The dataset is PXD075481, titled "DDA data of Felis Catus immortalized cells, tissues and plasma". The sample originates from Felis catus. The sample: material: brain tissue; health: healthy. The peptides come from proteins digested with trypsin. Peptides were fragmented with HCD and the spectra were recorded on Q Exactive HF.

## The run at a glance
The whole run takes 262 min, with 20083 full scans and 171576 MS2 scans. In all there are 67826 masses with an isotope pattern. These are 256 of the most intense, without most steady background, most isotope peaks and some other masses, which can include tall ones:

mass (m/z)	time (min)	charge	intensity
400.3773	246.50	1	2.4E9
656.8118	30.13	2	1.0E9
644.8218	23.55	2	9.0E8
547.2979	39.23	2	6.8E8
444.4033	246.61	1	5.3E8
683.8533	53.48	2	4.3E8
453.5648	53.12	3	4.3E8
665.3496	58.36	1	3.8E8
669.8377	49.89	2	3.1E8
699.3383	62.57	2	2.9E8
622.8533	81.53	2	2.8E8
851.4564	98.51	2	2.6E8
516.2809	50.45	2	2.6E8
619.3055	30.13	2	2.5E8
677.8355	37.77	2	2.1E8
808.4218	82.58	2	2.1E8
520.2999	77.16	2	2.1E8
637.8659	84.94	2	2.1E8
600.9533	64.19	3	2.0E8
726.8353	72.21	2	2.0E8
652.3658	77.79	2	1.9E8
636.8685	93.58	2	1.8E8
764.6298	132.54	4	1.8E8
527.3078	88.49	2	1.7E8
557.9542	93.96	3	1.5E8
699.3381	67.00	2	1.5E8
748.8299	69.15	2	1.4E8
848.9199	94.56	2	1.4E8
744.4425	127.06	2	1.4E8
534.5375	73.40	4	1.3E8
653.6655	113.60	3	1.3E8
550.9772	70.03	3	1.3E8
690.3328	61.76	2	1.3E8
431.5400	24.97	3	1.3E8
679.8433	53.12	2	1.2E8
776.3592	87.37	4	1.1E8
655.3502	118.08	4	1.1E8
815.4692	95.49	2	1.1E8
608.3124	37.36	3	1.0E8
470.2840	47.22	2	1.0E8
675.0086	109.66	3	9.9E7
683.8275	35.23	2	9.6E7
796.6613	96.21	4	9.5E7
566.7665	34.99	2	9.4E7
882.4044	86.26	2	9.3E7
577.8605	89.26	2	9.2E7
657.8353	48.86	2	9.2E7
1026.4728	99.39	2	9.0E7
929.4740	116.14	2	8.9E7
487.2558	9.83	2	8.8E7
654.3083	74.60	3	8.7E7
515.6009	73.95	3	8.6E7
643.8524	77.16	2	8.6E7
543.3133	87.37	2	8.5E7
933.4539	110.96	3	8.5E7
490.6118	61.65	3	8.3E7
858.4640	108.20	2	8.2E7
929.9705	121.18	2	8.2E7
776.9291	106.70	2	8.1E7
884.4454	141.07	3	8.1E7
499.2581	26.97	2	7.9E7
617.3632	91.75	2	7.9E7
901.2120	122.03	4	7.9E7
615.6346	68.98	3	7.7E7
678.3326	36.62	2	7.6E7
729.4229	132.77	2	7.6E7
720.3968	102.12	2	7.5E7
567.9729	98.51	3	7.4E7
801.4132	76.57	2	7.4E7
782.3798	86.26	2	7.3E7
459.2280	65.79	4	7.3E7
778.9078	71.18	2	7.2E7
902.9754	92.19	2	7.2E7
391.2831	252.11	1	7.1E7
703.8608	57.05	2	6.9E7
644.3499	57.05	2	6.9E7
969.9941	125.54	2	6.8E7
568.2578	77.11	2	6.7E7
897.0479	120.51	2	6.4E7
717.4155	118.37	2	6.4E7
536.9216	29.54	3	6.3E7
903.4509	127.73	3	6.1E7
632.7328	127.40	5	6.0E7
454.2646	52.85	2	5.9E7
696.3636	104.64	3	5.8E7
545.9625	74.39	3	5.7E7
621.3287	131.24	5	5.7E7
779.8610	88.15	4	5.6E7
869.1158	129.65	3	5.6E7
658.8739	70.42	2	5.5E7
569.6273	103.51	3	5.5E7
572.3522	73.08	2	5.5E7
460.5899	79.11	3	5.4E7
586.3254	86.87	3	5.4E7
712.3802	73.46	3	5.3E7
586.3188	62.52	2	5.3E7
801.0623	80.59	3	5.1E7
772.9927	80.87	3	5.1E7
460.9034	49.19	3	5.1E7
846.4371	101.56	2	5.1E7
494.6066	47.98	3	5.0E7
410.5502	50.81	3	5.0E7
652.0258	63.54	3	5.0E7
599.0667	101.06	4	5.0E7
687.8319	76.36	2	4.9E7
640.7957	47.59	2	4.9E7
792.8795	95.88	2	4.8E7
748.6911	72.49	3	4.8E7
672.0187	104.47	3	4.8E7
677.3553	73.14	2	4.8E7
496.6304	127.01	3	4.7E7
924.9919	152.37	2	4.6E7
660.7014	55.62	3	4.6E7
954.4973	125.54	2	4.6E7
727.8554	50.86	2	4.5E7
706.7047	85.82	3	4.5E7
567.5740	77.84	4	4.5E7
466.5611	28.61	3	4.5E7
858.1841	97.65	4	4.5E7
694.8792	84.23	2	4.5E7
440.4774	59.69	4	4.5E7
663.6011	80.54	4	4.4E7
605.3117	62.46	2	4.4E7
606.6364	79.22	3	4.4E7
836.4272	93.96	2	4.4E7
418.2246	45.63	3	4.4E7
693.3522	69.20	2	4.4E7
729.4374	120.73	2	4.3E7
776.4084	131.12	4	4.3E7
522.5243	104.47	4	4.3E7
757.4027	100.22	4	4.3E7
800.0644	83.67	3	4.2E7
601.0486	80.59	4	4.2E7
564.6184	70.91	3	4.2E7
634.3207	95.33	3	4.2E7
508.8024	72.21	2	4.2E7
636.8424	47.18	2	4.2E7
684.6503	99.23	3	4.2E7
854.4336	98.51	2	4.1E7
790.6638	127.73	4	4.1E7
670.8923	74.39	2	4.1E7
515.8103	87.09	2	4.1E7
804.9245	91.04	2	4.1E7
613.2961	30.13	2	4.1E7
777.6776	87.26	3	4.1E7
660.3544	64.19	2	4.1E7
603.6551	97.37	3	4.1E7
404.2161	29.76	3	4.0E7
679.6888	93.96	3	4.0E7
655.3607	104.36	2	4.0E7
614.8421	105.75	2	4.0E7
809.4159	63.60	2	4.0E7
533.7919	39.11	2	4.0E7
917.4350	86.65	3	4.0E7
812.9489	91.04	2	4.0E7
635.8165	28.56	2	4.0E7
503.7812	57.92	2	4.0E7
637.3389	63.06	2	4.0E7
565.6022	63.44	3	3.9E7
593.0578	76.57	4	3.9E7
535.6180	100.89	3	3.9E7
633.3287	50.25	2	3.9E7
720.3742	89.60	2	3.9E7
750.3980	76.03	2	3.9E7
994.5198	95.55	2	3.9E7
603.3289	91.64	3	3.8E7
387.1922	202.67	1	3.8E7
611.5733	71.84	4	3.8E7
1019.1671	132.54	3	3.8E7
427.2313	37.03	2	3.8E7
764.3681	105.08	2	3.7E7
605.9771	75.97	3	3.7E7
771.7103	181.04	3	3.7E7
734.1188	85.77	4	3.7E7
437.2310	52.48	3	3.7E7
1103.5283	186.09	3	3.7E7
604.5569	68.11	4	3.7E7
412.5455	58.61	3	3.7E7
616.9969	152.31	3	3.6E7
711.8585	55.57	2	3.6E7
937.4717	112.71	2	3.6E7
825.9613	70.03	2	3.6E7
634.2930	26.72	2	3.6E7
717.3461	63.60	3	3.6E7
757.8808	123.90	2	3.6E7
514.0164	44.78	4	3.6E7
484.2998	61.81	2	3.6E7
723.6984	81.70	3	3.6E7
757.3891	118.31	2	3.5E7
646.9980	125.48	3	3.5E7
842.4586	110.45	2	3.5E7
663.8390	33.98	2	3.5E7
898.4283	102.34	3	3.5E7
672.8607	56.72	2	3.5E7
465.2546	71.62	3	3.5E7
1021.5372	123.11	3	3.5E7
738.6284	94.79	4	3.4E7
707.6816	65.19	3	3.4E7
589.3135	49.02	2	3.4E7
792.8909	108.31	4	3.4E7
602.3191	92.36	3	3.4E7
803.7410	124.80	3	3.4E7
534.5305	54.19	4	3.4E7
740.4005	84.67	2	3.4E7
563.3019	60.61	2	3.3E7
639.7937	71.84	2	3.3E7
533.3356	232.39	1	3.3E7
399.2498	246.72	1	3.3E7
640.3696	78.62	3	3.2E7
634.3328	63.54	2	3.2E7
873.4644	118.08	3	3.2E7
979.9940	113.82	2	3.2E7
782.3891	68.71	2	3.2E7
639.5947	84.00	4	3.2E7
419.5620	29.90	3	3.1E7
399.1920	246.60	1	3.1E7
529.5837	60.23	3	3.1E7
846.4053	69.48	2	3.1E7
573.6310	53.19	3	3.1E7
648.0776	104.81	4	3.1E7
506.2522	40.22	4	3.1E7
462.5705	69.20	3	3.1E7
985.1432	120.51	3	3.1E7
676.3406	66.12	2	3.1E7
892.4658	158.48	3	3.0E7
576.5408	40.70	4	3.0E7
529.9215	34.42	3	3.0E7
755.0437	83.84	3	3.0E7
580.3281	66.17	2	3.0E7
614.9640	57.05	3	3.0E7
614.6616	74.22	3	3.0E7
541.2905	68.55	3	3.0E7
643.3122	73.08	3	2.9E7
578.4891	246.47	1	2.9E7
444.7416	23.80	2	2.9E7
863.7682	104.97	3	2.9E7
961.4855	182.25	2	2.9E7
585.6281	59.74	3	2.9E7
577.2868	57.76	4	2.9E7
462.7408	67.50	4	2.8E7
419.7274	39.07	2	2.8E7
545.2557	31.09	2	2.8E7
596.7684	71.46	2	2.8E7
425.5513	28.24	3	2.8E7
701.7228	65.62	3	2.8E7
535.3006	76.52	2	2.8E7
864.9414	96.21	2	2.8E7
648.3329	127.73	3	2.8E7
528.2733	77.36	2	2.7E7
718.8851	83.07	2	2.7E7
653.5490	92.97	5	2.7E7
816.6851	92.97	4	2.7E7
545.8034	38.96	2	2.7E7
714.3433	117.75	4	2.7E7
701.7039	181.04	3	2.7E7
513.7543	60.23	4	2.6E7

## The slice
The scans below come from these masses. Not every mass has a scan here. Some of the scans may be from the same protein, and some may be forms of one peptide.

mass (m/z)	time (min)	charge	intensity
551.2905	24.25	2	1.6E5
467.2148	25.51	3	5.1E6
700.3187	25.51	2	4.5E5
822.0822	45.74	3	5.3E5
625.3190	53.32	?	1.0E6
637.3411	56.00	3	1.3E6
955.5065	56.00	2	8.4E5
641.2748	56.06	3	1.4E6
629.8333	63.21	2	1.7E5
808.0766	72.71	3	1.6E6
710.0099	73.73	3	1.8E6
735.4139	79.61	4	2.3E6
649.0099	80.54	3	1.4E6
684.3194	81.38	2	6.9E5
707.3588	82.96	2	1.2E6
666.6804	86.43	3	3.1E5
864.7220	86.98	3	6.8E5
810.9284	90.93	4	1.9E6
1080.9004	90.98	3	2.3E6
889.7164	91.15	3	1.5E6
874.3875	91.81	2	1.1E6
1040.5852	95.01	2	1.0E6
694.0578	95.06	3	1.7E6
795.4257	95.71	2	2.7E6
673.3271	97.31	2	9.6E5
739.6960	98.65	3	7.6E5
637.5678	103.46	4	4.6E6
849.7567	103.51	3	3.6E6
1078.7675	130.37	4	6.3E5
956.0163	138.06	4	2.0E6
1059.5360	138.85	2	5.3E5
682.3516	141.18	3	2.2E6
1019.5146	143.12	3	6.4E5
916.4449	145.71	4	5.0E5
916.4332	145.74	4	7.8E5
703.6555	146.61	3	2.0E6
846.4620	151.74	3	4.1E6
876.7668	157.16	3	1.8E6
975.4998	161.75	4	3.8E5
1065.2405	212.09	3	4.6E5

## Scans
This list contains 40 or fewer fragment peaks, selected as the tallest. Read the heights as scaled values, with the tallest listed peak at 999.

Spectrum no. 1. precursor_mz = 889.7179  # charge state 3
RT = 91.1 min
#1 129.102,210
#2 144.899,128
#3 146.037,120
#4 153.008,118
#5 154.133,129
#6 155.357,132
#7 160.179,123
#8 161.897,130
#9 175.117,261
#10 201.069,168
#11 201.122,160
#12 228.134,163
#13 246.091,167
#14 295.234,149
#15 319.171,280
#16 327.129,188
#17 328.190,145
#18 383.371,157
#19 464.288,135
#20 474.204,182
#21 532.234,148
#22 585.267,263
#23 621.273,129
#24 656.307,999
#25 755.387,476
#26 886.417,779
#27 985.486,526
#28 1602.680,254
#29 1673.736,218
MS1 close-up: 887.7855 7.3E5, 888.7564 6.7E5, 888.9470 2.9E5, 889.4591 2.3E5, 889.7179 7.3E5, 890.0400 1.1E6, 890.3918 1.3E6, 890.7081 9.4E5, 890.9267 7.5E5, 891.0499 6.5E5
Assignments:
y1 175.12
b2 246.09
y3 319.17
int(PDN) 327.13
y5 585.27
y6 656.31
y7 755.39
y8 886.42
y9 985.49
y15 1602.68
y16 1673.74
Proposed sequence: MNQPDNFFAGGEDC(cam)VVMVAHESGR (fairly confident, 90%)
From: Neurocan (NCAN, A0ABI8A9A3)

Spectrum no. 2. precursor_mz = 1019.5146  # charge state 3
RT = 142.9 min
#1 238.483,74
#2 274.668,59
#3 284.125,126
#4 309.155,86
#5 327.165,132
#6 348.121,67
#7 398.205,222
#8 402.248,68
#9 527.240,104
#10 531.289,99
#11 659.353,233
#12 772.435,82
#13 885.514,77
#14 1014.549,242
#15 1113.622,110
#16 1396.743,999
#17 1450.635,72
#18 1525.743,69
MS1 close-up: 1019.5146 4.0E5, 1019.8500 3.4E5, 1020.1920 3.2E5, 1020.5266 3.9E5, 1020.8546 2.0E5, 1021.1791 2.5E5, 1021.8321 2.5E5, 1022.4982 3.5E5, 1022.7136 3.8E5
Assignments:
int(PAD) 284.13
int(PTQ-H2O) 309.16
int(PTQ) 327.17
int(MSE) 348.12
int(PTQA) 398.21
y3 402.25
y4 531.29
y5 659.35
y6 772.44
y7 885.51
y8 1014.55
y9 1113.62
y12 1396.74
Proposed sequence: VMSEMLTELVPTQAEPADVELLQELNR with an M+1 precursor (fairly confident, 85%)
From: Target of myb1 membrane trafficking protein (TOM1, A0ABI7Z3R3)

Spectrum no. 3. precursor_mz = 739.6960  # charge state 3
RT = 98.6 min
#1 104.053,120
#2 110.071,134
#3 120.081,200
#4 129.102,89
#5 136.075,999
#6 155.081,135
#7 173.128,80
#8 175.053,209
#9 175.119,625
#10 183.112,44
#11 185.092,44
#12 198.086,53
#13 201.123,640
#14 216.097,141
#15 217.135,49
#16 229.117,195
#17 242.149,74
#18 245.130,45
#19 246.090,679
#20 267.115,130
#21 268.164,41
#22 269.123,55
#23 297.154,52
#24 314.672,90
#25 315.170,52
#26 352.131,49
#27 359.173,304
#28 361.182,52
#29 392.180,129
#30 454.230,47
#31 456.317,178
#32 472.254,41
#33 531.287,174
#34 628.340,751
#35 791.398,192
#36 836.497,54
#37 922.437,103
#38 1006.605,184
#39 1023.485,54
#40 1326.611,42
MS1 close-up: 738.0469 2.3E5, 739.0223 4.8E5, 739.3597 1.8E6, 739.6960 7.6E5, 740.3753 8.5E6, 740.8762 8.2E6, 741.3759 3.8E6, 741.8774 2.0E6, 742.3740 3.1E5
Assignments:
Imm-M 104.05
Imm-Y 136.08
int(PG) 155.08
y1 175.12
int(NT-H2O) 198.09
a2 201.12
int(NT) 216.10
b2 229.12
int(GIA) 242.15
int(PGI) 268.16
y6++ 314.67
y3 361.18
b3 392.18
int(PGIAD) 454.23
y5 531.29
y6 628.34
y7 791.40
Proposed sequence: DLYANTVLSGGSTM(ox)YPGIADR (fairly confident, 90%)
From: a variant or close relative of Actin, cytoplasmic 1 (ACTB, A0ABI7WIJ4)

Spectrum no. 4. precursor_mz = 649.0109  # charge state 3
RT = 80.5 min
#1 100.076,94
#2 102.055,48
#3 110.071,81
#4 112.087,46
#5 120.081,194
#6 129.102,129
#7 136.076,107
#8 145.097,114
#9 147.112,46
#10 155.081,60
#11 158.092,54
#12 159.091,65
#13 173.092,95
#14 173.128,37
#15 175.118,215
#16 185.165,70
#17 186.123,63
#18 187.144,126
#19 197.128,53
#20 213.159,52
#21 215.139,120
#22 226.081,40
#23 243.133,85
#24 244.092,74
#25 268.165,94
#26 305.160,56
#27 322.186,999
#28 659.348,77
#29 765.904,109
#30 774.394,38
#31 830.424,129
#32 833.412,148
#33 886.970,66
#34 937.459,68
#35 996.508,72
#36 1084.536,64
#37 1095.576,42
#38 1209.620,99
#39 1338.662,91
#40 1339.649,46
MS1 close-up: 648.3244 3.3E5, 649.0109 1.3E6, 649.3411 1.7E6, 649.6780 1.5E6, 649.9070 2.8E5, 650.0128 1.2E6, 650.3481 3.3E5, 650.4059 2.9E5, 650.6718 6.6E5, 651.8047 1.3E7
Assignments:
Imm-E 102.06
Imm-R-NH3 112.09
Imm-F 120.08
a2 145.10
b2-H2O 155.08
y1-NH3 158.09
b2 173.09
y1 175.12
int(TL-CO) 187.14
int(TL-H2O) 197.13
int(TL) 215.14
int(EN-H2O) 226.08
int(LE) 243.13
int(EN) 244.09
b3-H2O 268.17
y2-NH3 305.16
y2 322.19
y11++ 659.35
y13++ 765.90
y14++ 830.42
y7 833.41
y15++ 886.97
b10-NH3 1095.58
Proposed sequence: ATLENVTNLRPLGEDFR (fairly confident, 90%)
From: CXXC motif containing zinc binding protein (CZIB, A0ABI7ZFX6)

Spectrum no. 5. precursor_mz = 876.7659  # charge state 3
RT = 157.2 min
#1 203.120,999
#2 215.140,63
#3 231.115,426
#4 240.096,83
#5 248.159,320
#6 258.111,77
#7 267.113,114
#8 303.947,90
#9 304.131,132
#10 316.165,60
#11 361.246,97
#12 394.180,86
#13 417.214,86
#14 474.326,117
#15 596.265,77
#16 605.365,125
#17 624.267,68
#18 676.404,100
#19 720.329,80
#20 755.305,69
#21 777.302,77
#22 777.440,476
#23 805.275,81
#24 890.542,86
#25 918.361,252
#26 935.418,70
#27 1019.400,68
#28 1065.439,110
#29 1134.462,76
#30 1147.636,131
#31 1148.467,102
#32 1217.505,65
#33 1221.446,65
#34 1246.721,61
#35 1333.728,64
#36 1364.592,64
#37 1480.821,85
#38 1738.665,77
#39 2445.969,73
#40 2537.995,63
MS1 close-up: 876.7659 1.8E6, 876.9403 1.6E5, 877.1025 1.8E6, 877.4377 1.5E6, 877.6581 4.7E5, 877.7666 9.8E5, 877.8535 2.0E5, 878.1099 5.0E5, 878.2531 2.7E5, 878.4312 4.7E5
Assignments:
a2 203.12
int(IT) 215.14
b2 231.12
y2 248.16
int(TAM) 304.13
int(AML) 316.17
y3 361.25
b3 394.18
int(ITAM) 417.21
y4 474.33
y5 605.37
y6 676.40
y7 777.44
y8 890.54
y10 1147.64
b9 1148.47
y11 1246.72
y12 1333.73
y13 1480.82
Proposed sequence: VMYMDEEHLFSVEQITAMLLTK (confident, 99%)
From: Heat shock protein 105 kDa (HSPA4L, A0ABI7YCK3)

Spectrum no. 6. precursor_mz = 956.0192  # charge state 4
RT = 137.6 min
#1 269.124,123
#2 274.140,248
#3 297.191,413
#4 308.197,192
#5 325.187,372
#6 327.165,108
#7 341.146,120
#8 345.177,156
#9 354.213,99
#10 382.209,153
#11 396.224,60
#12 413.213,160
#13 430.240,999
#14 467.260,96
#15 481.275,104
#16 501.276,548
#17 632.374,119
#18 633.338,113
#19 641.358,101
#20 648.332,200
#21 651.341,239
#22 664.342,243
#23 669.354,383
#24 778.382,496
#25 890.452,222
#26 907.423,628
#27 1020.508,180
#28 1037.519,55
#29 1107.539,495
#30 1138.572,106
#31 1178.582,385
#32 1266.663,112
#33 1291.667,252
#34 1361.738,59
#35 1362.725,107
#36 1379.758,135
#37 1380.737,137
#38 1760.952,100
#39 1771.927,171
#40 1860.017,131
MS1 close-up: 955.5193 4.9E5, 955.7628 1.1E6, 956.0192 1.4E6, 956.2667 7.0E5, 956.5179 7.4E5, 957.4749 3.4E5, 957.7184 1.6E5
Assignments:
int(PNG) 269.12
b3 274.14
int(PPL) 308.20
int(LPN) 325.19
b4-H2O 327.17
int(PQD) 341.15
b4 345.18
int(LPNG) 382.21
y4-NH3 413.21
y4 430.24
int(PNGLV) 481.28
y5 501.28
a8 641.36
int(PPLPQD) 648.33
b8-H2O 651.34
y6 664.34
b8 669.35
y7 778.38
y8 907.42
y9 1020.51
y10 1107.54
y11 1178.58
y12 1291.67
y17 1771.93
Proposed sequence: TTAAPAGVPPLPQDLEFTKLPNGLVIASLENYAPASR with an M+2 precursor (fairly confident, 85%)
From: Ubiquinol-cytochrome c reductase core protein 2 (UQCRC2, A0ABI7YQ76)

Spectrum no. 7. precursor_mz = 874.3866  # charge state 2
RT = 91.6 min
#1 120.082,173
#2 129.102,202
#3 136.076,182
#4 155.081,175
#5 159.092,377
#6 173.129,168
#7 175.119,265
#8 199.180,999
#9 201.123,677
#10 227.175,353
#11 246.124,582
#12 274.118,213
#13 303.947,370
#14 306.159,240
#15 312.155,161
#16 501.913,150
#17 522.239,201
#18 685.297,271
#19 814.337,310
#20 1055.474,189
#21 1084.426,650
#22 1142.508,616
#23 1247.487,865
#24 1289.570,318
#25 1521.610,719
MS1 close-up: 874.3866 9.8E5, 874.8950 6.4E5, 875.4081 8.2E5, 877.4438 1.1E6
Assignments:
Imm-F 120.08
Imm-Y 136.08
y1 175.12
a2 201.12
y2 306.16
b3-H2O 312.16
y4 522.24
y5 685.30
y6 814.34
y8 1055.47
y9 1142.51
y10 1289.57
Proposed sequence: DLTEFSQLEYSEMR (confident, 99%)
From: Reticulon (RTN4, A0ABI7VS56)

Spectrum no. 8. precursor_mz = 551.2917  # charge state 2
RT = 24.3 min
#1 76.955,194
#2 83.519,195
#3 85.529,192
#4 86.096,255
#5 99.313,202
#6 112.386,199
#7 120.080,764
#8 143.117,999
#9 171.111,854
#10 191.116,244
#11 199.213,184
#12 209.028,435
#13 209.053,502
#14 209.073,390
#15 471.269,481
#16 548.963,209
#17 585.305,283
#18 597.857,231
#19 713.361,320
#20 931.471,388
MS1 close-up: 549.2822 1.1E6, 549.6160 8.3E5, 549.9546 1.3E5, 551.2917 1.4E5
Assignments:
Imm-F 120.08
a2 143.12
b2 171.11
y4 471.27
y5 585.31
y6 713.36
y8 931.47
Proposed sequence: AVAFQNPQAR (fairly confident, 90%)
From: Ubiquinol-cytochrome c reductase core protein 2 (UQCRC2, A0ABI7YQ76)

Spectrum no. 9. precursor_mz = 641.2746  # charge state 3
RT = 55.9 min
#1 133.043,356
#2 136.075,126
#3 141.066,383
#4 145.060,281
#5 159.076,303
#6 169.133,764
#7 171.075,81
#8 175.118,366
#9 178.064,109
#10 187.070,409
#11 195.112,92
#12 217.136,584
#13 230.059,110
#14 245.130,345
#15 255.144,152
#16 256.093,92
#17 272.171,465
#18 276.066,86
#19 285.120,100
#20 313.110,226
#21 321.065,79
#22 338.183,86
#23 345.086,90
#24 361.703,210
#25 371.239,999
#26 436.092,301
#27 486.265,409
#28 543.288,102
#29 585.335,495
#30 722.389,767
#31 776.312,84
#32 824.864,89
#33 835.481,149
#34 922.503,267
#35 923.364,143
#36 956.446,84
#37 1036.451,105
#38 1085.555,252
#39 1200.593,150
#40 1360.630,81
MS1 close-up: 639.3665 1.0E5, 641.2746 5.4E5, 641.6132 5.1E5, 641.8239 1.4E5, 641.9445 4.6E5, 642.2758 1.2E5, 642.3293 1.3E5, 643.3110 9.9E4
Assignments:
Imm-C(cam) 133.04
Imm-Y 136.08
int(SG) 145.06
a2 159.08
y1 175.12
b2 187.07
y2-NH3 255.14
b3-H2O 256.09
y2 272.17
int(C(cam)D) 276.07
b4-H2O 313.11
int(C(cam)C(cam)) 321.07
int(SLH) 338.18
y6++ 361.70
y3 371.24
int(C(cam)C(cam)D) 436.09
y4 486.27
y9++ 543.29
y5 585.34
y6 722.39
y14++ 824.86
y7 835.48
y8 922.50
y9 1085.56
y10 1200.59
y11 1360.63
Proposed sequence: ADSGAC(cam)C(cam)DYSLHVDVPR (confident, 99%)
From: Dihydropyrimidinase like 4 (DPYSL4, A0ABI7X607)

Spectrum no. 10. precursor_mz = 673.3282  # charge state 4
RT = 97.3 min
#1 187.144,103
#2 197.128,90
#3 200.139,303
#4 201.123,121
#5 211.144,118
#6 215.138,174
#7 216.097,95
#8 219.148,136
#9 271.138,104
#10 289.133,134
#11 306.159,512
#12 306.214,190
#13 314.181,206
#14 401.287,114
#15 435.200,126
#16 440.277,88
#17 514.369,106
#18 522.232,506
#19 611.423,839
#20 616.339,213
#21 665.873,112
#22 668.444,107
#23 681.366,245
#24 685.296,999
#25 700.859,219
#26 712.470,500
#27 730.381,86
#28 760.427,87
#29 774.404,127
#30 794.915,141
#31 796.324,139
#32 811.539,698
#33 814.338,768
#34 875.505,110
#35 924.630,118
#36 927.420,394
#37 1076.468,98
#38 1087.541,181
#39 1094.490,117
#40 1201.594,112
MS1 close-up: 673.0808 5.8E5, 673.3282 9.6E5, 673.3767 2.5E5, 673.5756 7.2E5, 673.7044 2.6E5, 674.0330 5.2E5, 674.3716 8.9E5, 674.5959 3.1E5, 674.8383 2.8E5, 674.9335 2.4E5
Assignments:
int(LT-CO) 187.14
int(LT-H2O) 197.13
b2 200.14
int(LT) 215.14
int(SQ) 216.10
b5-NH3++ 271.14
y2-NH3 289.13
y2 306.16
b3 314.18
y3 435.20
y4 522.23
y5 685.30
b12++ 700.86
y6-H2O 796.32
y6 814.34
y7 927.42
Proposed sequence: AKNPFIDRDLTEFSQLEYSEMR with an M+1 precursor (fairly confident, 85%)
From: Reticulon (RTN4, A0ABI7VS56)

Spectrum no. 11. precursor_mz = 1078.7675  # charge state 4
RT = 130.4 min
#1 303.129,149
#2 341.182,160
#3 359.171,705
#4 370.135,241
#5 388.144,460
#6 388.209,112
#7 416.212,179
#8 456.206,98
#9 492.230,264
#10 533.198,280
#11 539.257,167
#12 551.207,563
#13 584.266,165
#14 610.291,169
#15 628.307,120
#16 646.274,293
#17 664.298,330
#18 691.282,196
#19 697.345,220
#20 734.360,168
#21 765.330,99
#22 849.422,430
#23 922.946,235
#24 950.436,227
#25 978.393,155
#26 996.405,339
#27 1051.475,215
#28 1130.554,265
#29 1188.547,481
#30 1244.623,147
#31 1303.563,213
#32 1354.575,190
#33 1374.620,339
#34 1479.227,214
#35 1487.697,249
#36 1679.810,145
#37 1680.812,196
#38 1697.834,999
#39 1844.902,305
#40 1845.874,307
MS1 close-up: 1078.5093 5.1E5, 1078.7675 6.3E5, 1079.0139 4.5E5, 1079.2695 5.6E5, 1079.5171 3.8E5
Assignments:
int(STN) 303.13
int(PTAA) 341.18
y6-NH3++ 359.17
b5-H2O 370.14
b5 388.14
int(LSTN) 416.21
y4 492.23
b6-H2O 533.20
b6 551.21
int(PFNPTA) 628.31
b7-H2O 646.27
b7 664.30
y6 734.36
b8 765.33
y15++ 849.42
y16++ 922.95
y8 950.44
b10-H2O 978.39
b10 996.41
y9 1051.48
y20++ 1130.55
y10 1188.55
y22++ 1244.62
y11 1303.56
b13 1354.58
y12 1374.62
y27++ 1479.23
y13 1487.70
y15-H2O 1679.81
y15-NH3 1680.81
y15 1697.83
y16 1844.90
Proposed sequence: DGSGAYITC(cam)APFNPTAAEN(deam)LSTNIFPLLADHTSENKTDEK with an M+1 precursor (tentative, 60%); alternatively DGSGAYITC(cam)APFNPTAAENLSTNIFPLLADHTSENKTDEK with an M+2 precursor (doubtful, 25%)
From: Reticulon (RTN4, A0ABI7VS56)

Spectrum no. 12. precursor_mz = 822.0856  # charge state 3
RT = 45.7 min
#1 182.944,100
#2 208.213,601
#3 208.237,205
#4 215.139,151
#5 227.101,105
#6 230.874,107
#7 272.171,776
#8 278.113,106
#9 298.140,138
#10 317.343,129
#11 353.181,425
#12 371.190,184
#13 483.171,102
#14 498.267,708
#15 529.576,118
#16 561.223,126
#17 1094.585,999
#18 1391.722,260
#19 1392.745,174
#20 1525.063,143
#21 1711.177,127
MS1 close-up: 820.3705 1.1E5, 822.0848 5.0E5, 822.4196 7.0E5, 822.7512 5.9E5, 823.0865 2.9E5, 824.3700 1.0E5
Assignments:
a2 215.14
int(PE) 227.10
y2 272.17
int(PEA) 298.14
b3-H2O 353.18
b3 371.19
y4 498.27
y10 1094.59
y13 1391.72
Proposed sequence: ELQAEATVSGSPEAPGTNKVPEPR (tentative, 60%)
From: UBX domain-containing protein (UBXN6, A0ABI8AR73), if the peptide is right

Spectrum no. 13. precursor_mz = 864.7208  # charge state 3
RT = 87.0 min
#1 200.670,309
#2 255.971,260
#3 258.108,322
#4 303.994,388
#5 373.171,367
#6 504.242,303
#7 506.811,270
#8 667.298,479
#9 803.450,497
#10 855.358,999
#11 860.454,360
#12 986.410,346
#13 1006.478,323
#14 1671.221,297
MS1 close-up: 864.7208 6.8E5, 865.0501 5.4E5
Assignments:
y3-NH3 373.17
y4 504.24
y5 667.30
y7 855.36
y8 986.41
b8 1006.48
Proposed sequence: MTYLVHNFEEGGGVAMGMYNQDK with an M+1 precursor (tentative, 60%)
From: Isocitrate dehydrogenase [NADP] (IDH1, A0ABI7YFB6), if the peptide is right

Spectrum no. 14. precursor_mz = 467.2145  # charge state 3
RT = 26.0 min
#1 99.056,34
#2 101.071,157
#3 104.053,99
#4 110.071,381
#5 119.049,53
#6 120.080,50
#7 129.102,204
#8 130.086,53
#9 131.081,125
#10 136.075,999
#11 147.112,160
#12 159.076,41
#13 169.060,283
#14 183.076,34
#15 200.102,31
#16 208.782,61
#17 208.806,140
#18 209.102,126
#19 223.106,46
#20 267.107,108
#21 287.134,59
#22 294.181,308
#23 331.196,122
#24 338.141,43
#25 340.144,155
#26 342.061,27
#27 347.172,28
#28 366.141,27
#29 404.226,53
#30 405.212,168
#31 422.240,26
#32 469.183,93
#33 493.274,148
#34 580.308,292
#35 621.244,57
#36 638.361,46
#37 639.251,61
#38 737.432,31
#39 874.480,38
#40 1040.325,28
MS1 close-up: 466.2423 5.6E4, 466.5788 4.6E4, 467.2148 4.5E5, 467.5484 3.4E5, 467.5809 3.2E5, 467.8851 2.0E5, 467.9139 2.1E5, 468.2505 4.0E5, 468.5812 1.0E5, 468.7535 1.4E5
Assignments:
Imm-Q 101.07
Imm-M 104.05
Imm-H 110.07
Imm-F 120.08
y1-H2O 129.10
y1-NH3 130.09
int(SA-CO) 131.08
Imm-Y 136.08
y1 147.11
int(SA) 159.08
int(AQ) 200.10
int(AH) 209.10
int(HE) 267.11
int(SAQ) 287.13
y2 294.18
b3 340.14
int(AQF) 347.17
y3-H2O 404.23
y3-NH3 405.21
y3 422.24
b4 469.18
y4 493.27
y5 580.31
b6-H2O 639.25
Proposed sequence: MAHETSYSAQFK (confident, 99%)
From: Microtubule associated protein 6 (MAP6, A0ABI7ZTN6)

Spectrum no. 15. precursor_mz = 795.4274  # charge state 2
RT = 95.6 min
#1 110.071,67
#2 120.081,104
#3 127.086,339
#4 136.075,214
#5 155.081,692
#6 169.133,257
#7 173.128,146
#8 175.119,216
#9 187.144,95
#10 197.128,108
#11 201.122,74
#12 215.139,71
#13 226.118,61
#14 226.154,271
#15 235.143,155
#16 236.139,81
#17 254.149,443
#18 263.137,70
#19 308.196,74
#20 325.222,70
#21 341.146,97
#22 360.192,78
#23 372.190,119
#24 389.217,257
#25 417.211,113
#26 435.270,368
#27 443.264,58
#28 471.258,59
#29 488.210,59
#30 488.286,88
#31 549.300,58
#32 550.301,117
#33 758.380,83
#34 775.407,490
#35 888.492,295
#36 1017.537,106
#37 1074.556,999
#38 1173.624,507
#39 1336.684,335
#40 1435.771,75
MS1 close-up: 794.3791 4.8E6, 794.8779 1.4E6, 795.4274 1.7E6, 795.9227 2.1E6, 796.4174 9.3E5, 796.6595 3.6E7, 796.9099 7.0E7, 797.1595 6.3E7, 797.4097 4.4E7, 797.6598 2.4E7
Assignments:
Imm-F 120.08
a2 127.09
Imm-Y 136.08
b2 155.08
int(PV-CO) 169.13
y1 175.12
int(PV) 197.13
int(PQ) 226.12
a3 226.15
int(VY-CO) 235.14
b3-H2O 236.14
b3 254.15
int(VY) 263.14
int(PQD) 341.15
int(PVY) 360.19
a4 389.22
b4 417.21
y3 435.27
int(PQDF) 488.21
y4 550.30
y6-NH3 758.38
y6 775.41
y7 888.49
y8 1017.54
y9 1074.56
y10 1173.62
y11 1336.68
Proposed sequence: GPVYVGELPQDFLR (confident, 99%)
From: Toll interacting protein (TOLLIP, A0ABI7W756)

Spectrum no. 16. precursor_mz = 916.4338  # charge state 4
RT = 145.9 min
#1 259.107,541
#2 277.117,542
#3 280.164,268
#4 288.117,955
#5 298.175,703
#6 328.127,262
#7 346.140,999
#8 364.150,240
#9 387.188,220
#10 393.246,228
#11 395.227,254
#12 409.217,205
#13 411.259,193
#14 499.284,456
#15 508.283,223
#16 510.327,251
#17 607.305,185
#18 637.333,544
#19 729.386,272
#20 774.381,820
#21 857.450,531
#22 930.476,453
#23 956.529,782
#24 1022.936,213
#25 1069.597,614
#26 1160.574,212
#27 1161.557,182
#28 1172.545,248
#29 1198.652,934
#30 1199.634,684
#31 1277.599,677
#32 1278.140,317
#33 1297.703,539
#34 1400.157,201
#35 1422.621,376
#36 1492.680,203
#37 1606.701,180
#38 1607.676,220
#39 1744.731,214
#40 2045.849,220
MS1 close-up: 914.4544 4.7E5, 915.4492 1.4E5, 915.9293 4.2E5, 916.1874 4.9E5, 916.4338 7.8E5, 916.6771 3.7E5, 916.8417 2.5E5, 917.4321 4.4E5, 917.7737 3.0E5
Assignments:
b2-H2O 259.11
b2 277.12
int(PIS-H2O) 280.16
int(TDA) 288.12
int(PIS) 298.18
b3-H2O 346.14
b3 364.15
int(TDAV) 387.19
y3 409.22
int(PISL) 411.26
y4 508.28
int(PISLV) 510.33
y5 637.33
y6 774.38
y8 930.48
y17++ 1022.94
y10 1160.57
y20++ 1172.55
y22++ 1277.60
y14 1606.70
Proposed sequence: EFSITDAVPFPISLVWN(deam)HDSEDTEGVHEVFSR with an M+2 precursor (fairly confident, 90%)
From: Heat shock protein 105 kDa (HSPA4L, A0ABI7YCK3)

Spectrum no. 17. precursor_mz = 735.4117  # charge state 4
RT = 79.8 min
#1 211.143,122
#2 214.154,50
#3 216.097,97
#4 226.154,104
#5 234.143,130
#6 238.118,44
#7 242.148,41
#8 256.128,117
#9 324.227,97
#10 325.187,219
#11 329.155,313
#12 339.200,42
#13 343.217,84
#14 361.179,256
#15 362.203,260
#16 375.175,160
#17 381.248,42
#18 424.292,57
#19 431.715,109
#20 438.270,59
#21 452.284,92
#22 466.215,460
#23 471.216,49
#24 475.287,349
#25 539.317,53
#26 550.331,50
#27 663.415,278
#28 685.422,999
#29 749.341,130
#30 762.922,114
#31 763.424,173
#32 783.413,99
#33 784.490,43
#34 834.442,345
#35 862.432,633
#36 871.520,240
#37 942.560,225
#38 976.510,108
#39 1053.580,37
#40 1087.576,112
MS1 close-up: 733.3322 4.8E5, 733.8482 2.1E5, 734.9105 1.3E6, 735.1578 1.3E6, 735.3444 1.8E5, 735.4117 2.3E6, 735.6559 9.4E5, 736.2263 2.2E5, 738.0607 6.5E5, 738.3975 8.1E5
Assignments:
int(IP) 211.14
int(QI-CO) 214.15
int(SQ) 216.10
int(PK) 226.15
y2 234.14
int(PAS-H2O) 238.12
int(QI) 242.15
int(PAS) 256.13
int(PIL) 324.23
int(PVQ) 325.19
b3 329.16
int(QIP) 339.20
y7++ 343.22
y4 362.20
b6++ 375.18
int(PILG) 381.25
b7++ 431.72
int(PVQI) 438.27
int(PILGA) 452.28
b4 466.22
int(PASSQ) 471.22
y5 475.29
int(PILGAS) 539.32
int(PKPVQ) 550.33
int(PKPVQI) 663.42
y7 685.42
b6 749.34
b13++ 762.92
y16++ 763.42
y8 784.49
b7 862.43
y9 871.52
y10 942.56
y11-NH3 1053.58
b9 1087.58
Proposed sequence: RGDHPWIPKPVQIPASSQASVPILGASK with an M+2 precursor (confident, 98%)
From: Microtubule associated protein 6 (MAP6, A0ABI7ZTN6)

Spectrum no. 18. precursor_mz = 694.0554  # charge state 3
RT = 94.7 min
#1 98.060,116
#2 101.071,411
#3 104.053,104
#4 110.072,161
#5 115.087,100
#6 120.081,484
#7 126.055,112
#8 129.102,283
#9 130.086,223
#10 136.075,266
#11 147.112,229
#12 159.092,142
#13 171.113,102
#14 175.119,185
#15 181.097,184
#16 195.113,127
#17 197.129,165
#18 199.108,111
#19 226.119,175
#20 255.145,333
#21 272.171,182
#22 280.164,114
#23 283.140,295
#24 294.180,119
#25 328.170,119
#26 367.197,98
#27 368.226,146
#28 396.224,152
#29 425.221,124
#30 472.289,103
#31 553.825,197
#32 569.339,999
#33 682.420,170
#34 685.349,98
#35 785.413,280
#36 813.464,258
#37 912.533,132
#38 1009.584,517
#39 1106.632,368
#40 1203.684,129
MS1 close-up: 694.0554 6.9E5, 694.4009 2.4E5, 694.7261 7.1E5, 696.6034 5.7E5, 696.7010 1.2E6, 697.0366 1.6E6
Assignments:
Imm-Q 101.07
Imm-M 104.05
int(PT-CO) 171.11
y1 175.12
int(PT-H2O) 181.10
int(PP) 195.11
int(PV) 197.13
int(PT) 199.11
int(PQ) 226.12
a3 255.15
y2 272.17
b3 283.14
int(PPV) 294.18
int(PVM) 328.17
a4 368.23
b4 396.22
int(PPVM) 425.22
y4 472.29
y10++ 553.83
y5 569.34
y6 682.42
y7 813.46
y8 912.53
y9 1009.58
y10 1106.63
y11 1203.68
Proposed sequence: GPQLPTVSPPPPVMIPTVPR (confident, 99%)
From: Microtubule associated protein 6 (MAP6, A0ABI7ZTN6)

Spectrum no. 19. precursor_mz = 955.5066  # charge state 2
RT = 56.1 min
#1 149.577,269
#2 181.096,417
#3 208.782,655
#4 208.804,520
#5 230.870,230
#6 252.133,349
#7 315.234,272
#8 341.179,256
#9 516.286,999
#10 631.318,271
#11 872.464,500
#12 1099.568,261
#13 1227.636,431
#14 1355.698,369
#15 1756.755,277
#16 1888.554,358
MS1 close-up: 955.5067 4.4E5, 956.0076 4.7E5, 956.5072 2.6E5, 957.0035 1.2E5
Assignments:
int(PTAA) 341.18
y5 516.29
y6 631.32
y8 872.46
y10 1099.57
y11 1227.64
y12 1355.70
Proposed sequence: ITPTAAQQQVQLDAQAAR (fairly confident, 90%)
From: Toll interacting protein (TOLLIP, A0ABI7W756)

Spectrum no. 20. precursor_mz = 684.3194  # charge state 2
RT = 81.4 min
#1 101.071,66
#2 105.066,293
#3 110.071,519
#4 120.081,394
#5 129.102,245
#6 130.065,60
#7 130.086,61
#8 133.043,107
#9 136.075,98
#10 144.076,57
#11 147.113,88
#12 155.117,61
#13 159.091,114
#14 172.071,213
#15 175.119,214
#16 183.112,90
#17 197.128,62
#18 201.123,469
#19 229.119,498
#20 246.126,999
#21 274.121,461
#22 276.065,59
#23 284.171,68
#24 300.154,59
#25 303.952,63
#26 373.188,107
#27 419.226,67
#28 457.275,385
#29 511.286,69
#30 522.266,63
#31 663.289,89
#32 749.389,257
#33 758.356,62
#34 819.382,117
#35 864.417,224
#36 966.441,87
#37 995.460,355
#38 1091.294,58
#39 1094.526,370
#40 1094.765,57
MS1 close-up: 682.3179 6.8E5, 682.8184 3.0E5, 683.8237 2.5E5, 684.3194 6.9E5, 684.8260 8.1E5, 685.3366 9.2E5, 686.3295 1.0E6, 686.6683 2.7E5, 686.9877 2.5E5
Assignments:
Imm-Q 101.07
Imm-F 120.08
a1 133.04
y1 175.12
a2 246.13
b2 274.12
b3 373.19
y4 522.27
y6 749.39
y7 864.42
y8 995.46
y9 1094.53
Proposed sequence: C(cam)LVMDVQAFER (confident, 99%)
From: cAMP-dependent protein kinase type II-alpha regulatory subunit (PRKAR2A, A0ABI8AAM4)

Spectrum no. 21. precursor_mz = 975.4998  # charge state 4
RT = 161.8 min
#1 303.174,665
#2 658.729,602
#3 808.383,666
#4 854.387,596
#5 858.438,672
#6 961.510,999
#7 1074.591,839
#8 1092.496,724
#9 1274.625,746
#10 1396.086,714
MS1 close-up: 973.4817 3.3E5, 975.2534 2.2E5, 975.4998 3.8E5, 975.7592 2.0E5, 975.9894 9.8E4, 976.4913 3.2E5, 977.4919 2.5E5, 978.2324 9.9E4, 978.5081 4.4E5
Assignments:
y2 303.17
b10 1074.59
y10 1092.50
y23++ 1274.63
Proposed sequence: QVEHPLLSGLLYPGLQALDEEYLKVDAQFGGVDQR with an M+1 precursor (tentative, 55%)
From: Tyrosine--tRNA ligase (YARS1, A0ABI8AN20), if the peptide is right

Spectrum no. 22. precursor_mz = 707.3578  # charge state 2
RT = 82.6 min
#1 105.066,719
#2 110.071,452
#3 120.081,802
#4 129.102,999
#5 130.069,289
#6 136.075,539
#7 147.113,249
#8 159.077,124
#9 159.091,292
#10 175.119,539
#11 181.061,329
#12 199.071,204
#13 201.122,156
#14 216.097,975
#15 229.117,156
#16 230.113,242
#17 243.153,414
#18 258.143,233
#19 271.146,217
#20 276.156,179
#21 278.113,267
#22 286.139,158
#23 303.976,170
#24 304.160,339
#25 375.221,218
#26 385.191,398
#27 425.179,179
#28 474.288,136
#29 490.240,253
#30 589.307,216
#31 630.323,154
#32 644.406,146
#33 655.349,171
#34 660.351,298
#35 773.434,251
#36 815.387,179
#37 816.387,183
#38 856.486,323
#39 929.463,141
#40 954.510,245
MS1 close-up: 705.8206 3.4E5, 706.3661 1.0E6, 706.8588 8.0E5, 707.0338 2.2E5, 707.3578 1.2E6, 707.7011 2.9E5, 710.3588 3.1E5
Assignments:
Imm-F 120.08
y1-H2O 129.10
Imm-Y 136.08
y1 147.11
b2-NH3 199.07
b2 216.10
y2-H2O 258.14
y2 276.16
int(ADV) 286.14
y3 375.22
int(YNF) 425.18
y4 474.29
y5 589.31
y6 660.35
y7 773.43
Proposed sequence: SQYNFIADVVEK with an M+1 precursor (fairly confident, 90%); alternatively SAAMVALDGFIYR (doubtful, 5%)
From: PDZ domain-containing protein (HTRA2, A0ABI7YKA2)

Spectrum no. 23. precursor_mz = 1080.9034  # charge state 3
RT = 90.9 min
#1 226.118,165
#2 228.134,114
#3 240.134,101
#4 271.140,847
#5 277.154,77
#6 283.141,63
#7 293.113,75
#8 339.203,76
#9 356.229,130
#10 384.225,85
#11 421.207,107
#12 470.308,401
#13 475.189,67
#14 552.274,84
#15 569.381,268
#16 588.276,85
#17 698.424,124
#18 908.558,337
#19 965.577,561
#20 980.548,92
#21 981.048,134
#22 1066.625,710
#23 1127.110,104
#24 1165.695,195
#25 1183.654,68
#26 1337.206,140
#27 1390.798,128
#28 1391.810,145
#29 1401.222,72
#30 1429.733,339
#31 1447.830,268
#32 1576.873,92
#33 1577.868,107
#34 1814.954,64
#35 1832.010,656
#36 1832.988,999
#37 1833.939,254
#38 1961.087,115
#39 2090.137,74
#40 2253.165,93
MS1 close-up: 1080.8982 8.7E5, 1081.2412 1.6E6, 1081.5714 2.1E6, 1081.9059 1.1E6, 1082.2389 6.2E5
Assignments:
int(PQ) 226.12
int(NI) 228.13
b3 271.14
int(YI) 277.15
int(GPQ) 283.14
int(YE) 293.11
y3-NH3 356.23
b4 384.23
int(YEK) 421.21
y4 470.31
b7-NH3 552.27
y5 569.38
y6 698.42
y8 908.56
y9 965.58
y19++ 980.55
y19++ iso1 981.05
y10 1066.63
y11 1165.70
y13 1390.80
y13 iso1 1391.81
y14 1447.83
y15 1576.87
y15 iso1 1577.87
y18-NH3 1814.95
y18 1832.01
Proposed sequence: GVNIGGAGSYIYEKPSAEGPQVTGPIEVPVVR (fairly confident, 90%)
From: Cysteine-rich protein 2 (CRIP2, A0ABI7X408)

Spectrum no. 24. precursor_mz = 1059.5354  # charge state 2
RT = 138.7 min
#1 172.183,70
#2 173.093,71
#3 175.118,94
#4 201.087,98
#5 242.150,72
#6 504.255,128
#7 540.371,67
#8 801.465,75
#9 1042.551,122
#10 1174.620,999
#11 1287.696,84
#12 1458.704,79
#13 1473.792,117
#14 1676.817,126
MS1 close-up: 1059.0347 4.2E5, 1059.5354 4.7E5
Assignments:
a2 173.09
y1 175.12
b2 201.09
int(LQ) 242.15
y5 504.26
y8 801.47
y11 1174.62
y12 1287.70
y13 1473.79
Proposed sequence: EALQSDWLPFELLASGGQR with an M+1 precursor (fairly confident, 85%)
From: UBX domain-containing protein (UBXN6, A0ABI8AR73)

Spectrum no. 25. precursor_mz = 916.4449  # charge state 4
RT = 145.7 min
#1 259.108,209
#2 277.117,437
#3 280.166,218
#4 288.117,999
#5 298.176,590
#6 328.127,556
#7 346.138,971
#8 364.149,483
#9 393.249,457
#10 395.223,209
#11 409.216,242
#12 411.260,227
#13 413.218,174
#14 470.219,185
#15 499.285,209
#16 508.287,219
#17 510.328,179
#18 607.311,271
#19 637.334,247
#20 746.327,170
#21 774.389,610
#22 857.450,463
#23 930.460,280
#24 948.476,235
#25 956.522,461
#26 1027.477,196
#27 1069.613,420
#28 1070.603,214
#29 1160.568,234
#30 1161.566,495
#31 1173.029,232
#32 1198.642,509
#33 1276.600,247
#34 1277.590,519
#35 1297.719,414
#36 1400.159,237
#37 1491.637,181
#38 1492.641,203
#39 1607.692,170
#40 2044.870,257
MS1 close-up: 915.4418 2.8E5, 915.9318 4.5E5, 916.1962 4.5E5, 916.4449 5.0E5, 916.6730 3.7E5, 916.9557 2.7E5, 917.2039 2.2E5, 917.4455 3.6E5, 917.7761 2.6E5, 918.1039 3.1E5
Assignments:
b2-H2O 259.11
b2 277.12
int(PIS-H2O) 280.17
int(TDA) 288.12
int(PIS) 298.18
b3-H2O 346.14
b3 364.15
y3 409.22
int(PISL) 411.26
y4 508.29
int(PISLV) 510.33
y5 637.33
y13++ 746.33
y6 774.39
y10 1160.57
y10 iso1 1161.57
y22++ 1277.59
y17 2044.87
Proposed sequence: EFSITDAVPFPISLVWN(deam)HDSEDTEGVHEVFSR with an M+2 precursor (leaning, 65%); alternatively EFSITDAVPFPISLVWNHDSEDTEGVHEVFSR with an M+3 precursor (doubtful, 25%)
From: Heat shock protein 105 kDa (HSPA4L, A0ABI7YCK3)

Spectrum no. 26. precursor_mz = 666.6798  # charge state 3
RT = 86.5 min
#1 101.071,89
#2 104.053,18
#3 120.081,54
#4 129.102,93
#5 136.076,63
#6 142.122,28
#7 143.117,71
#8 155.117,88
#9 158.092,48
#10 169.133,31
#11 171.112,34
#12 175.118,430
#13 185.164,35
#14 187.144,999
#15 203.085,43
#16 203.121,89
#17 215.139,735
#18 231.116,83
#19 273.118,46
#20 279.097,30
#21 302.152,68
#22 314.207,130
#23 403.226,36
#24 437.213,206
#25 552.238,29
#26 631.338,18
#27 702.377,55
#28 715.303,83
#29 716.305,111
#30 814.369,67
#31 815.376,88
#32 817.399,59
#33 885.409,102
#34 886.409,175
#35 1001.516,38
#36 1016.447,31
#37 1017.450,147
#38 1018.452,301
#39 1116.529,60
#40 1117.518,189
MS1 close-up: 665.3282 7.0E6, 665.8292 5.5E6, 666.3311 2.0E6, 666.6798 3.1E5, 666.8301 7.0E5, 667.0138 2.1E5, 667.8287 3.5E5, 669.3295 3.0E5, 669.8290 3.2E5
Assignments:
Imm-M 104.05
y1-NH3 158.09
y1 175.12
y2-NH3 273.12
y3 403.23
y5 631.34
y6 702.38
y7 817.40
y9 1001.52
Proposed sequence: MKPVGGVNDVALDALDLDR (fairly confident, 90%)
From: Ena/VASP-like protein (EVL, A0ABI7ZIZ3)
Further peaks fit a co-eluting peptide: TLVMAVYDFDR (2+), giving b2 215.14, b3 314.21, y3 437.21, y4 552.24, y5 715.30, y6 814.37, y7 885.41, y8 1016.45

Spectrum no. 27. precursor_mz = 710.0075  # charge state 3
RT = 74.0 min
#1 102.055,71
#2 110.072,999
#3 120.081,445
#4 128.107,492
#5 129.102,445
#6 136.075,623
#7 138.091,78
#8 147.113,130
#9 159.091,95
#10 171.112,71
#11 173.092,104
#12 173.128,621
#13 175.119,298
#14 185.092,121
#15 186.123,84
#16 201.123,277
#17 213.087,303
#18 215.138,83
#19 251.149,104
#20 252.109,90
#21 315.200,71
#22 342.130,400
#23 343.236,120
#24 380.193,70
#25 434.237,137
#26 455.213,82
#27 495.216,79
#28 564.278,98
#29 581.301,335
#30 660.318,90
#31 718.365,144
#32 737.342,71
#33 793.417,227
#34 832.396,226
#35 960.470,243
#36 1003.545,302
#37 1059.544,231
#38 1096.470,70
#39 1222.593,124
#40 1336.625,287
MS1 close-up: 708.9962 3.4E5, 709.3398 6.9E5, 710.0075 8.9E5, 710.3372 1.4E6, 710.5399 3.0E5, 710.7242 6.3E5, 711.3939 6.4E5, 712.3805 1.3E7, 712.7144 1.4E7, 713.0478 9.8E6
Assignments:
Imm-E 102.06
Imm-H 110.07
Imm-F 120.08
Imm-Y 136.08
a2 173.13
y1 175.12
int(PD-CO) 185.09
b2 201.12
int(PD) 213.09
int(LH) 251.15
int(HN) 252.11
int(PDE) 342.13
int(ELH) 380.19
y4 434.24
int(PDEL) 455.21
int(DELH) 495.22
y5-NH3 564.28
y5 581.30
y11-NH3++ 660.32
y6 718.37
y12++ 737.34
y7 832.40
y8 960.47
y9 1059.54
y10 1222.59
y11 1336.63
Proposed sequence: VTPDELHNYVQNHFTSAR (confident, 99%)
From: Ubiquinol-cytochrome c reductase core protein 2 (UQCRC2, A0ABI7YQ76)

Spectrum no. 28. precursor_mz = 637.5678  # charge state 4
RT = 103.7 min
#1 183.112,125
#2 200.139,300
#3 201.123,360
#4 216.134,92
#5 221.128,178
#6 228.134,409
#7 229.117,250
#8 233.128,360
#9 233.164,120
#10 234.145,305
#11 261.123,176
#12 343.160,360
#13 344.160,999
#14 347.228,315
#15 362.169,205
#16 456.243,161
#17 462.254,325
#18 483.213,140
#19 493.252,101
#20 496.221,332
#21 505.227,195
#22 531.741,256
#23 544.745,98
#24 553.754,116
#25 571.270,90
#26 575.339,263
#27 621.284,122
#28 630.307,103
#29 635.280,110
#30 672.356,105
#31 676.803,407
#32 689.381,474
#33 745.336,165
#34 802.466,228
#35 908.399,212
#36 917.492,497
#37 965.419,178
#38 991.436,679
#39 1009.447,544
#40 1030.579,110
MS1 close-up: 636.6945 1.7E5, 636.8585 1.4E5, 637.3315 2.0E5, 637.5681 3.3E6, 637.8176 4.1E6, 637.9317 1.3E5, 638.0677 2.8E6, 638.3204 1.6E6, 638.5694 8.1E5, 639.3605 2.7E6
Assignments:
int(LS-H2O) 183.11
a2 200.14
int(LS) 201.12
y2-H2O 216.13
b2 228.13
int(LD) 229.12
int(PY-CO) 233.13
y2 234.15
int(PY) 261.12
int(DLN) 343.16
int(YTP-H2O) 344.16
y3 347.23
int(YTP) 362.17
int(LDLN) 456.24
y4 462.25
b4 493.25
b8-H2O++ 496.22
b8++ 505.23
b9-H2O++ 544.75
b9++ 553.75
y5 575.34
b5 630.31
b10++ 635.28
y6-NH3 672.36
b11-H2O++ 676.80
y6 689.38
b6 745.34
y7 802.47
b7 908.40
y8 917.49
b8-H2O 991.44
b8 1009.45
y9 1030.58
Proposed sequence: NLQHHDYTPYTFLDLNLDLSK (confident, 99%)
From: NADH dehydrogenase [ubiquinone] flavoprotein 3, mitochondrial (NDUFV3, A0ABI7ZLT0)

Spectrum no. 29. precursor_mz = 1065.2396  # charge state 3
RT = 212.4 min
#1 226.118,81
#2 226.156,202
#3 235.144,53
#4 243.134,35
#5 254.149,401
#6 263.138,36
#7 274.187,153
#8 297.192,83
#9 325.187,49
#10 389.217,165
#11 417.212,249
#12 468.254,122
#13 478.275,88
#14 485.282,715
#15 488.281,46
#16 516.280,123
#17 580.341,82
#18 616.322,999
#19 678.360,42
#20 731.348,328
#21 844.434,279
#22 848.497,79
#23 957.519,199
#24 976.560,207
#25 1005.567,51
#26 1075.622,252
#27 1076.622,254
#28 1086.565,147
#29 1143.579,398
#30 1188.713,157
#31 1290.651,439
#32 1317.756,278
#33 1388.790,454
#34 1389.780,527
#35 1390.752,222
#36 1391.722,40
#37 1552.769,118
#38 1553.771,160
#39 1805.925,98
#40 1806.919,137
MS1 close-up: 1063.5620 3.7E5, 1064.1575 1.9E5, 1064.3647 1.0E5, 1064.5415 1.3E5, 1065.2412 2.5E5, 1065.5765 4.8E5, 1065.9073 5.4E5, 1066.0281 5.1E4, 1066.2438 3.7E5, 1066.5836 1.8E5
Assignments:
int(APG) 226.12
int(VY-CO) 235.14
int(LE) 243.13
int(PGV) 254.15
int(VY) 263.14
y2 274.19
int(APGV) 325.19
int(PGVY) 417.21
y4-NH3 468.25
int(IHQV) 478.28
y4 485.28
int(PGVYV) 516.28
b7-H2O 580.34
y5 616.32
y6 731.35
y7 844.43
b9 848.50
y8 957.52
b10 976.56
b11 1075.62
b11 iso1 1076.62
y9 1086.57
y10 1143.58
b12 1188.71
y11 1290.65
b13 1317.76
b14 1388.79
y13 1552.77
y13 iso1 1553.77
y16 1805.93
y16 iso1 1806.92
Proposed sequence: GAALATLIHQVLEAPGVYVFGELLDMPNVR (confident, 99%)
From: PCI domain-containing protein (COPS7A, A0ABI7YDA4)

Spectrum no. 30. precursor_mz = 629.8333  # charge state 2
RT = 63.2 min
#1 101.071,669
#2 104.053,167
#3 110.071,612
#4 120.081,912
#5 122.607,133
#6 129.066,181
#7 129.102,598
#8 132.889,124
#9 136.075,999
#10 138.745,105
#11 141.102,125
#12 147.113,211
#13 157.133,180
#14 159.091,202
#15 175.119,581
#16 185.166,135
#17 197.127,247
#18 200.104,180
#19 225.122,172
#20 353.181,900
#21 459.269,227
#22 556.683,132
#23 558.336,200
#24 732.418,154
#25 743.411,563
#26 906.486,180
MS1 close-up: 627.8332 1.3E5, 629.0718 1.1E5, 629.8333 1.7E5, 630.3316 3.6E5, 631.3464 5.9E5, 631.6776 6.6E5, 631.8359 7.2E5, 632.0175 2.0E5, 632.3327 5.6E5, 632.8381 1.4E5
Assignments:
Imm-Q 101.07
int(GA) 129.07
Imm-Y 136.08
y1 175.12
a2 197.13
b2 225.12
b3 353.18
y5 459.27
y6 558.34
y9 743.41
y10 906.49
Proposed sequence: (pyro)-QLQYGGAVGAVGR (confident, 99%)
From: Toll interacting protein (TOLLIP, A0ABI7W756)

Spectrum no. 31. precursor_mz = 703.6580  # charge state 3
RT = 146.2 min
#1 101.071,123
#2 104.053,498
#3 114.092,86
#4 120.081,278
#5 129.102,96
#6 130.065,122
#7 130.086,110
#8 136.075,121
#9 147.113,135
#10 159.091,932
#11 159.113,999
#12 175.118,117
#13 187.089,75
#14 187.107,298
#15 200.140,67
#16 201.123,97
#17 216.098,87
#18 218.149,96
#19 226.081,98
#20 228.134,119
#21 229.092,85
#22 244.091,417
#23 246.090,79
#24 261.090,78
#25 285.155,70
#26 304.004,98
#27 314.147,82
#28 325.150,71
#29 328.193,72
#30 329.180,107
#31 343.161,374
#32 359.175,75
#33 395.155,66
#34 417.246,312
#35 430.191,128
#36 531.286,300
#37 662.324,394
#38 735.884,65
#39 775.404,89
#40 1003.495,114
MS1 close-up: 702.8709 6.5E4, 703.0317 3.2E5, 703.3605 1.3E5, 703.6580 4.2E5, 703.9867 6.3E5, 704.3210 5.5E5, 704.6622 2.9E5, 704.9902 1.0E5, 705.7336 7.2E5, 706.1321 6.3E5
Assignments:
Imm-Q 101.07
Imm-M 104.05
y1-H2O 129.10
y1-NH3 130.09
y1 147.11
Imm-W 159.09
a2 159.11
b2 187.11
y2-H2O 200.14
y2-NH3 201.12
int(NE-CO) 216.10
y2 218.15
int(NE-H2O) 226.08
int(NL) 228.13
int(NN) 229.09
int(NE) 244.09
int(MN) 246.09
int(ME) 261.09
int(NAQ) 314.15
int(VNE-H2O) 325.15
y3-NH3 329.18
int(VNE) 343.16
int(NLM) 359.18
y4 417.25
b4 430.19
y5 531.29
y6 662.32
y7 775.40
y9 1003.50
Proposed sequence: SVNEVMEWMNNLMNAQAK (confident, 99%)
From: Heat shock protein 105 kDa (HSPA4L, A0ABI7YCK3)

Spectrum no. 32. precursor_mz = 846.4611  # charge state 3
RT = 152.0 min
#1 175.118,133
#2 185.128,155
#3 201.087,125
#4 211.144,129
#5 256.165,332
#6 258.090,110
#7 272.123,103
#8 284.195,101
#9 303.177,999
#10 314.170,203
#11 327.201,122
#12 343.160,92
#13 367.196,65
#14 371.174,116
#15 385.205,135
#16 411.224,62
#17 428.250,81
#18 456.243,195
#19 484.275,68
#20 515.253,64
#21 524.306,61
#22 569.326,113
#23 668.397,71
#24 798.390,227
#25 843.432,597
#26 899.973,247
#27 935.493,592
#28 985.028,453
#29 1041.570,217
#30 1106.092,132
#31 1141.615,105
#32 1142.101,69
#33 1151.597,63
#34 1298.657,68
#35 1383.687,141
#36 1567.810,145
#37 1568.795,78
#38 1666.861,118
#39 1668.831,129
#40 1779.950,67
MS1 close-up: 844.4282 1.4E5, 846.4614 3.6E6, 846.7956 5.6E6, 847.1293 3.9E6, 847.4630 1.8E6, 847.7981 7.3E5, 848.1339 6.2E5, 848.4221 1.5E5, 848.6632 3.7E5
Assignments:
y1 175.12
int(AL) 185.13
int(AE) 201.09
int(LP) 211.14
b3 256.17
int(PC(cam)) 258.09
int(LVA) 284.20
y3 303.18
int(LAE) 314.17
b4 327.20
int(LPC(cam)) 371.17
int(ALAE) 385.21
a5 428.25
b5 456.24
y5 515.25
b6 569.33
b7 668.40
y7 798.39
y14++ 843.43
y15++ 899.97
y16++ 935.49
y17++ 985.03
y18++ 1041.57
y19++ 1106.09
y20++ 1141.62
y10-NH3 1151.60
y11-NH3 1298.66
y14-NH3 1668.83
Proposed sequence: AALAELVALPC(cam)LFTLRPWPDAGR (confident, 99%)
From: Neurocan (NCAN, A0ABI8A9A3)

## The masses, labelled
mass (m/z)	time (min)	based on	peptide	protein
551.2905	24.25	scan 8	AVAFQNPQAR	UQCRC2
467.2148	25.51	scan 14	MAHETSYSAQFK	MAP6
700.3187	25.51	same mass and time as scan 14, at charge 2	MAHETSYSAQFK	MAP6
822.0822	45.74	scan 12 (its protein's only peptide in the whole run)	ELQAEATVSGSPEAPGTNKVPEPR (uncertain)	UBXN6, if the peptide is right (rests on one peptide)
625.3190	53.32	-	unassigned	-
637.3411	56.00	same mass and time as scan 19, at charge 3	ITPTAAQQQVQLDAQAAR	TOLLIP
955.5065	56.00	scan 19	ITPTAAQQQVQLDAQAAR	TOLLIP
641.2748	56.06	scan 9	ADSGAC(cam)C(cam)DYSLHVDVPR	DPYSL4
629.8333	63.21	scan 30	(pyro)-QLQYGGAVGAVGR	TOLLIP
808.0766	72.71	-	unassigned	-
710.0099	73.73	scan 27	VTPDELHNYVQNHFTSAR	UQCRC2
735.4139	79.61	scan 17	RGDHPWIPKPVQIPASSQASVPILGASK with an M+2 precursor	MAP6
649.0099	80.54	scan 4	ATLENVTNLRPLGEDFR	CZIB
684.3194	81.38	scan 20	C(cam)LVMDVQAFER	PRKAR2A
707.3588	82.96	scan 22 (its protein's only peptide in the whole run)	SQYNFIADVVEK with an M+1 precursor	HTRA2 (rests on one peptide)
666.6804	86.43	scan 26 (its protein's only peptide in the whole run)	MKPVGGVNDVALDALDLDR	EVL (rests on one peptide)
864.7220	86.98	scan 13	MTYLVHNFEEGGGVAMGMYNQDK with an M+1 precursor (uncertain)	IDH1, if the peptide is right
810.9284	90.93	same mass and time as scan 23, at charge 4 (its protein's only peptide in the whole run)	GVNIGGAGSYIYEKPSAEGPQVTGPIEVPVVR	CRIP2 (rests on one peptide)
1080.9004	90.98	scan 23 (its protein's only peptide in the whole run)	GVNIGGAGSYIYEKPSAEGPQVTGPIEVPVVR	CRIP2 (rests on one peptide)
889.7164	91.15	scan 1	MNQPDNFFAGGEDC(cam)VVMVAHESGR	NCAN
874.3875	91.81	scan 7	DLTEFSQLEYSEMR	RTN4
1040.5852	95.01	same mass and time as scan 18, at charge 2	GPQLPTVSPPPPVMIPTVPR	MAP6
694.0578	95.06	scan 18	GPQLPTVSPPPPVMIPTVPR	MAP6
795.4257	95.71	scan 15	GPVYVGELPQDFLR	TOLLIP
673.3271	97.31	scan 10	AKNPFIDRDLTEFSQLEYSEMR with an M+1 precursor	RTN4
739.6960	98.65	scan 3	DLYANTVLSGGSTM(ox)YPGIADR	a variant or close relative of ACTB
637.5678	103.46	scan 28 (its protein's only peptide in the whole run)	NLQHHDYTPYTFLDLNLDLSK	NDUFV3 (rests on one peptide)
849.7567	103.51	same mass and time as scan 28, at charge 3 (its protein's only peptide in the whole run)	NLQHHDYTPYTFLDLNLDLSK	NDUFV3 (rests on one peptide)
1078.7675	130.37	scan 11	DGSGAYITC(cam)APFNPTAAEN(deam)LSTNIFPLLADHTSENKTDEK with an M+1 precursor (uncertain)	RTN4
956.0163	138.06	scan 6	TTAAPAGVPPLPQDLEFTKLPNGLVIASLENYAPASR with an M+2 precursor	UQCRC2
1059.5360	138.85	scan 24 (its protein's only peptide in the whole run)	EALQSDWLPFELLASGGQR with an M+1 precursor	UBXN6 (rests on one peptide)
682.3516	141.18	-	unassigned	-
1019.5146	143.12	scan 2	VMSEMLTELVPTQAEPADVELLQELNR with an M+1 precursor	TOM1
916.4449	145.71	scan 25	EFSITDAVPFPISLVWN(deam)HDSEDTEGVHEVFSR with an M+2 precursor (uncertain)	HSPA4L
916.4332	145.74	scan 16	EFSITDAVPFPISLVWN(deam)HDSEDTEGVHEVFSR with an M+2 precursor	HSPA4L
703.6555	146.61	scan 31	SVNEVMEWMNNLMNAQAK	HSPA4L
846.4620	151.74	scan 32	AALAELVALPC(cam)LFTLRPWPDAGR	NCAN
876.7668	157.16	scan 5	VMYMDEEHLFSVEQITAMLLTK	HSPA4L
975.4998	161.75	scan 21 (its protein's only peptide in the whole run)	QVEHPLLSGLLYPGLQALDEEYLKVDAQFGGVDQR with an M+1 precursor (uncertain)	YARS1, if the peptide is right (rests on one peptide)
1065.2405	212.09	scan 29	GAALATLIHQVLEAPGVYVFGELLDMPNVR	COPS7A

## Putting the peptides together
- Scans 1 and 32: 2 peptides of Neurocan (NCAN, A0ABI8A9A3). These scans cover residues 65-87 and 1224-1247 of its 1374 residues.
- Scans 5, 16, 25 and 31: 3 peptides of Heat shock protein 105 kDa (HSPA4L, A0ABI7YCK3). These scans cover residues 124-145, 412-443 and 776-793 of its 880 residues.
- Scans 6, 8 and 27: 3 peptides of Ubiquinol-cytochrome c reductase core protein 2 (UQCRC2, A0ABI7YQ76). These scans cover residues 24-60, 163-172 and 200-217 of its 453 residues.
- Scans 7, 10 and 11: 3 peptides of Reticulon (RTN4, A0ABI7VS56). These scans cover residues 282-303 and 455-494 of its 1190 residues.
- Scans 14, 17 and 18: 3 peptides of Microtubule associated protein 6 (MAP6, A0ABI7ZTN6). These scans cover residues 170-197, 332-343 and 743-762 of its 770 residues.
- Scans 15, 19 and 30: 3 peptides of Toll interacting protein (TOLLIP, A0ABI7W756). These scans cover residues 10-54 of its 274 residues.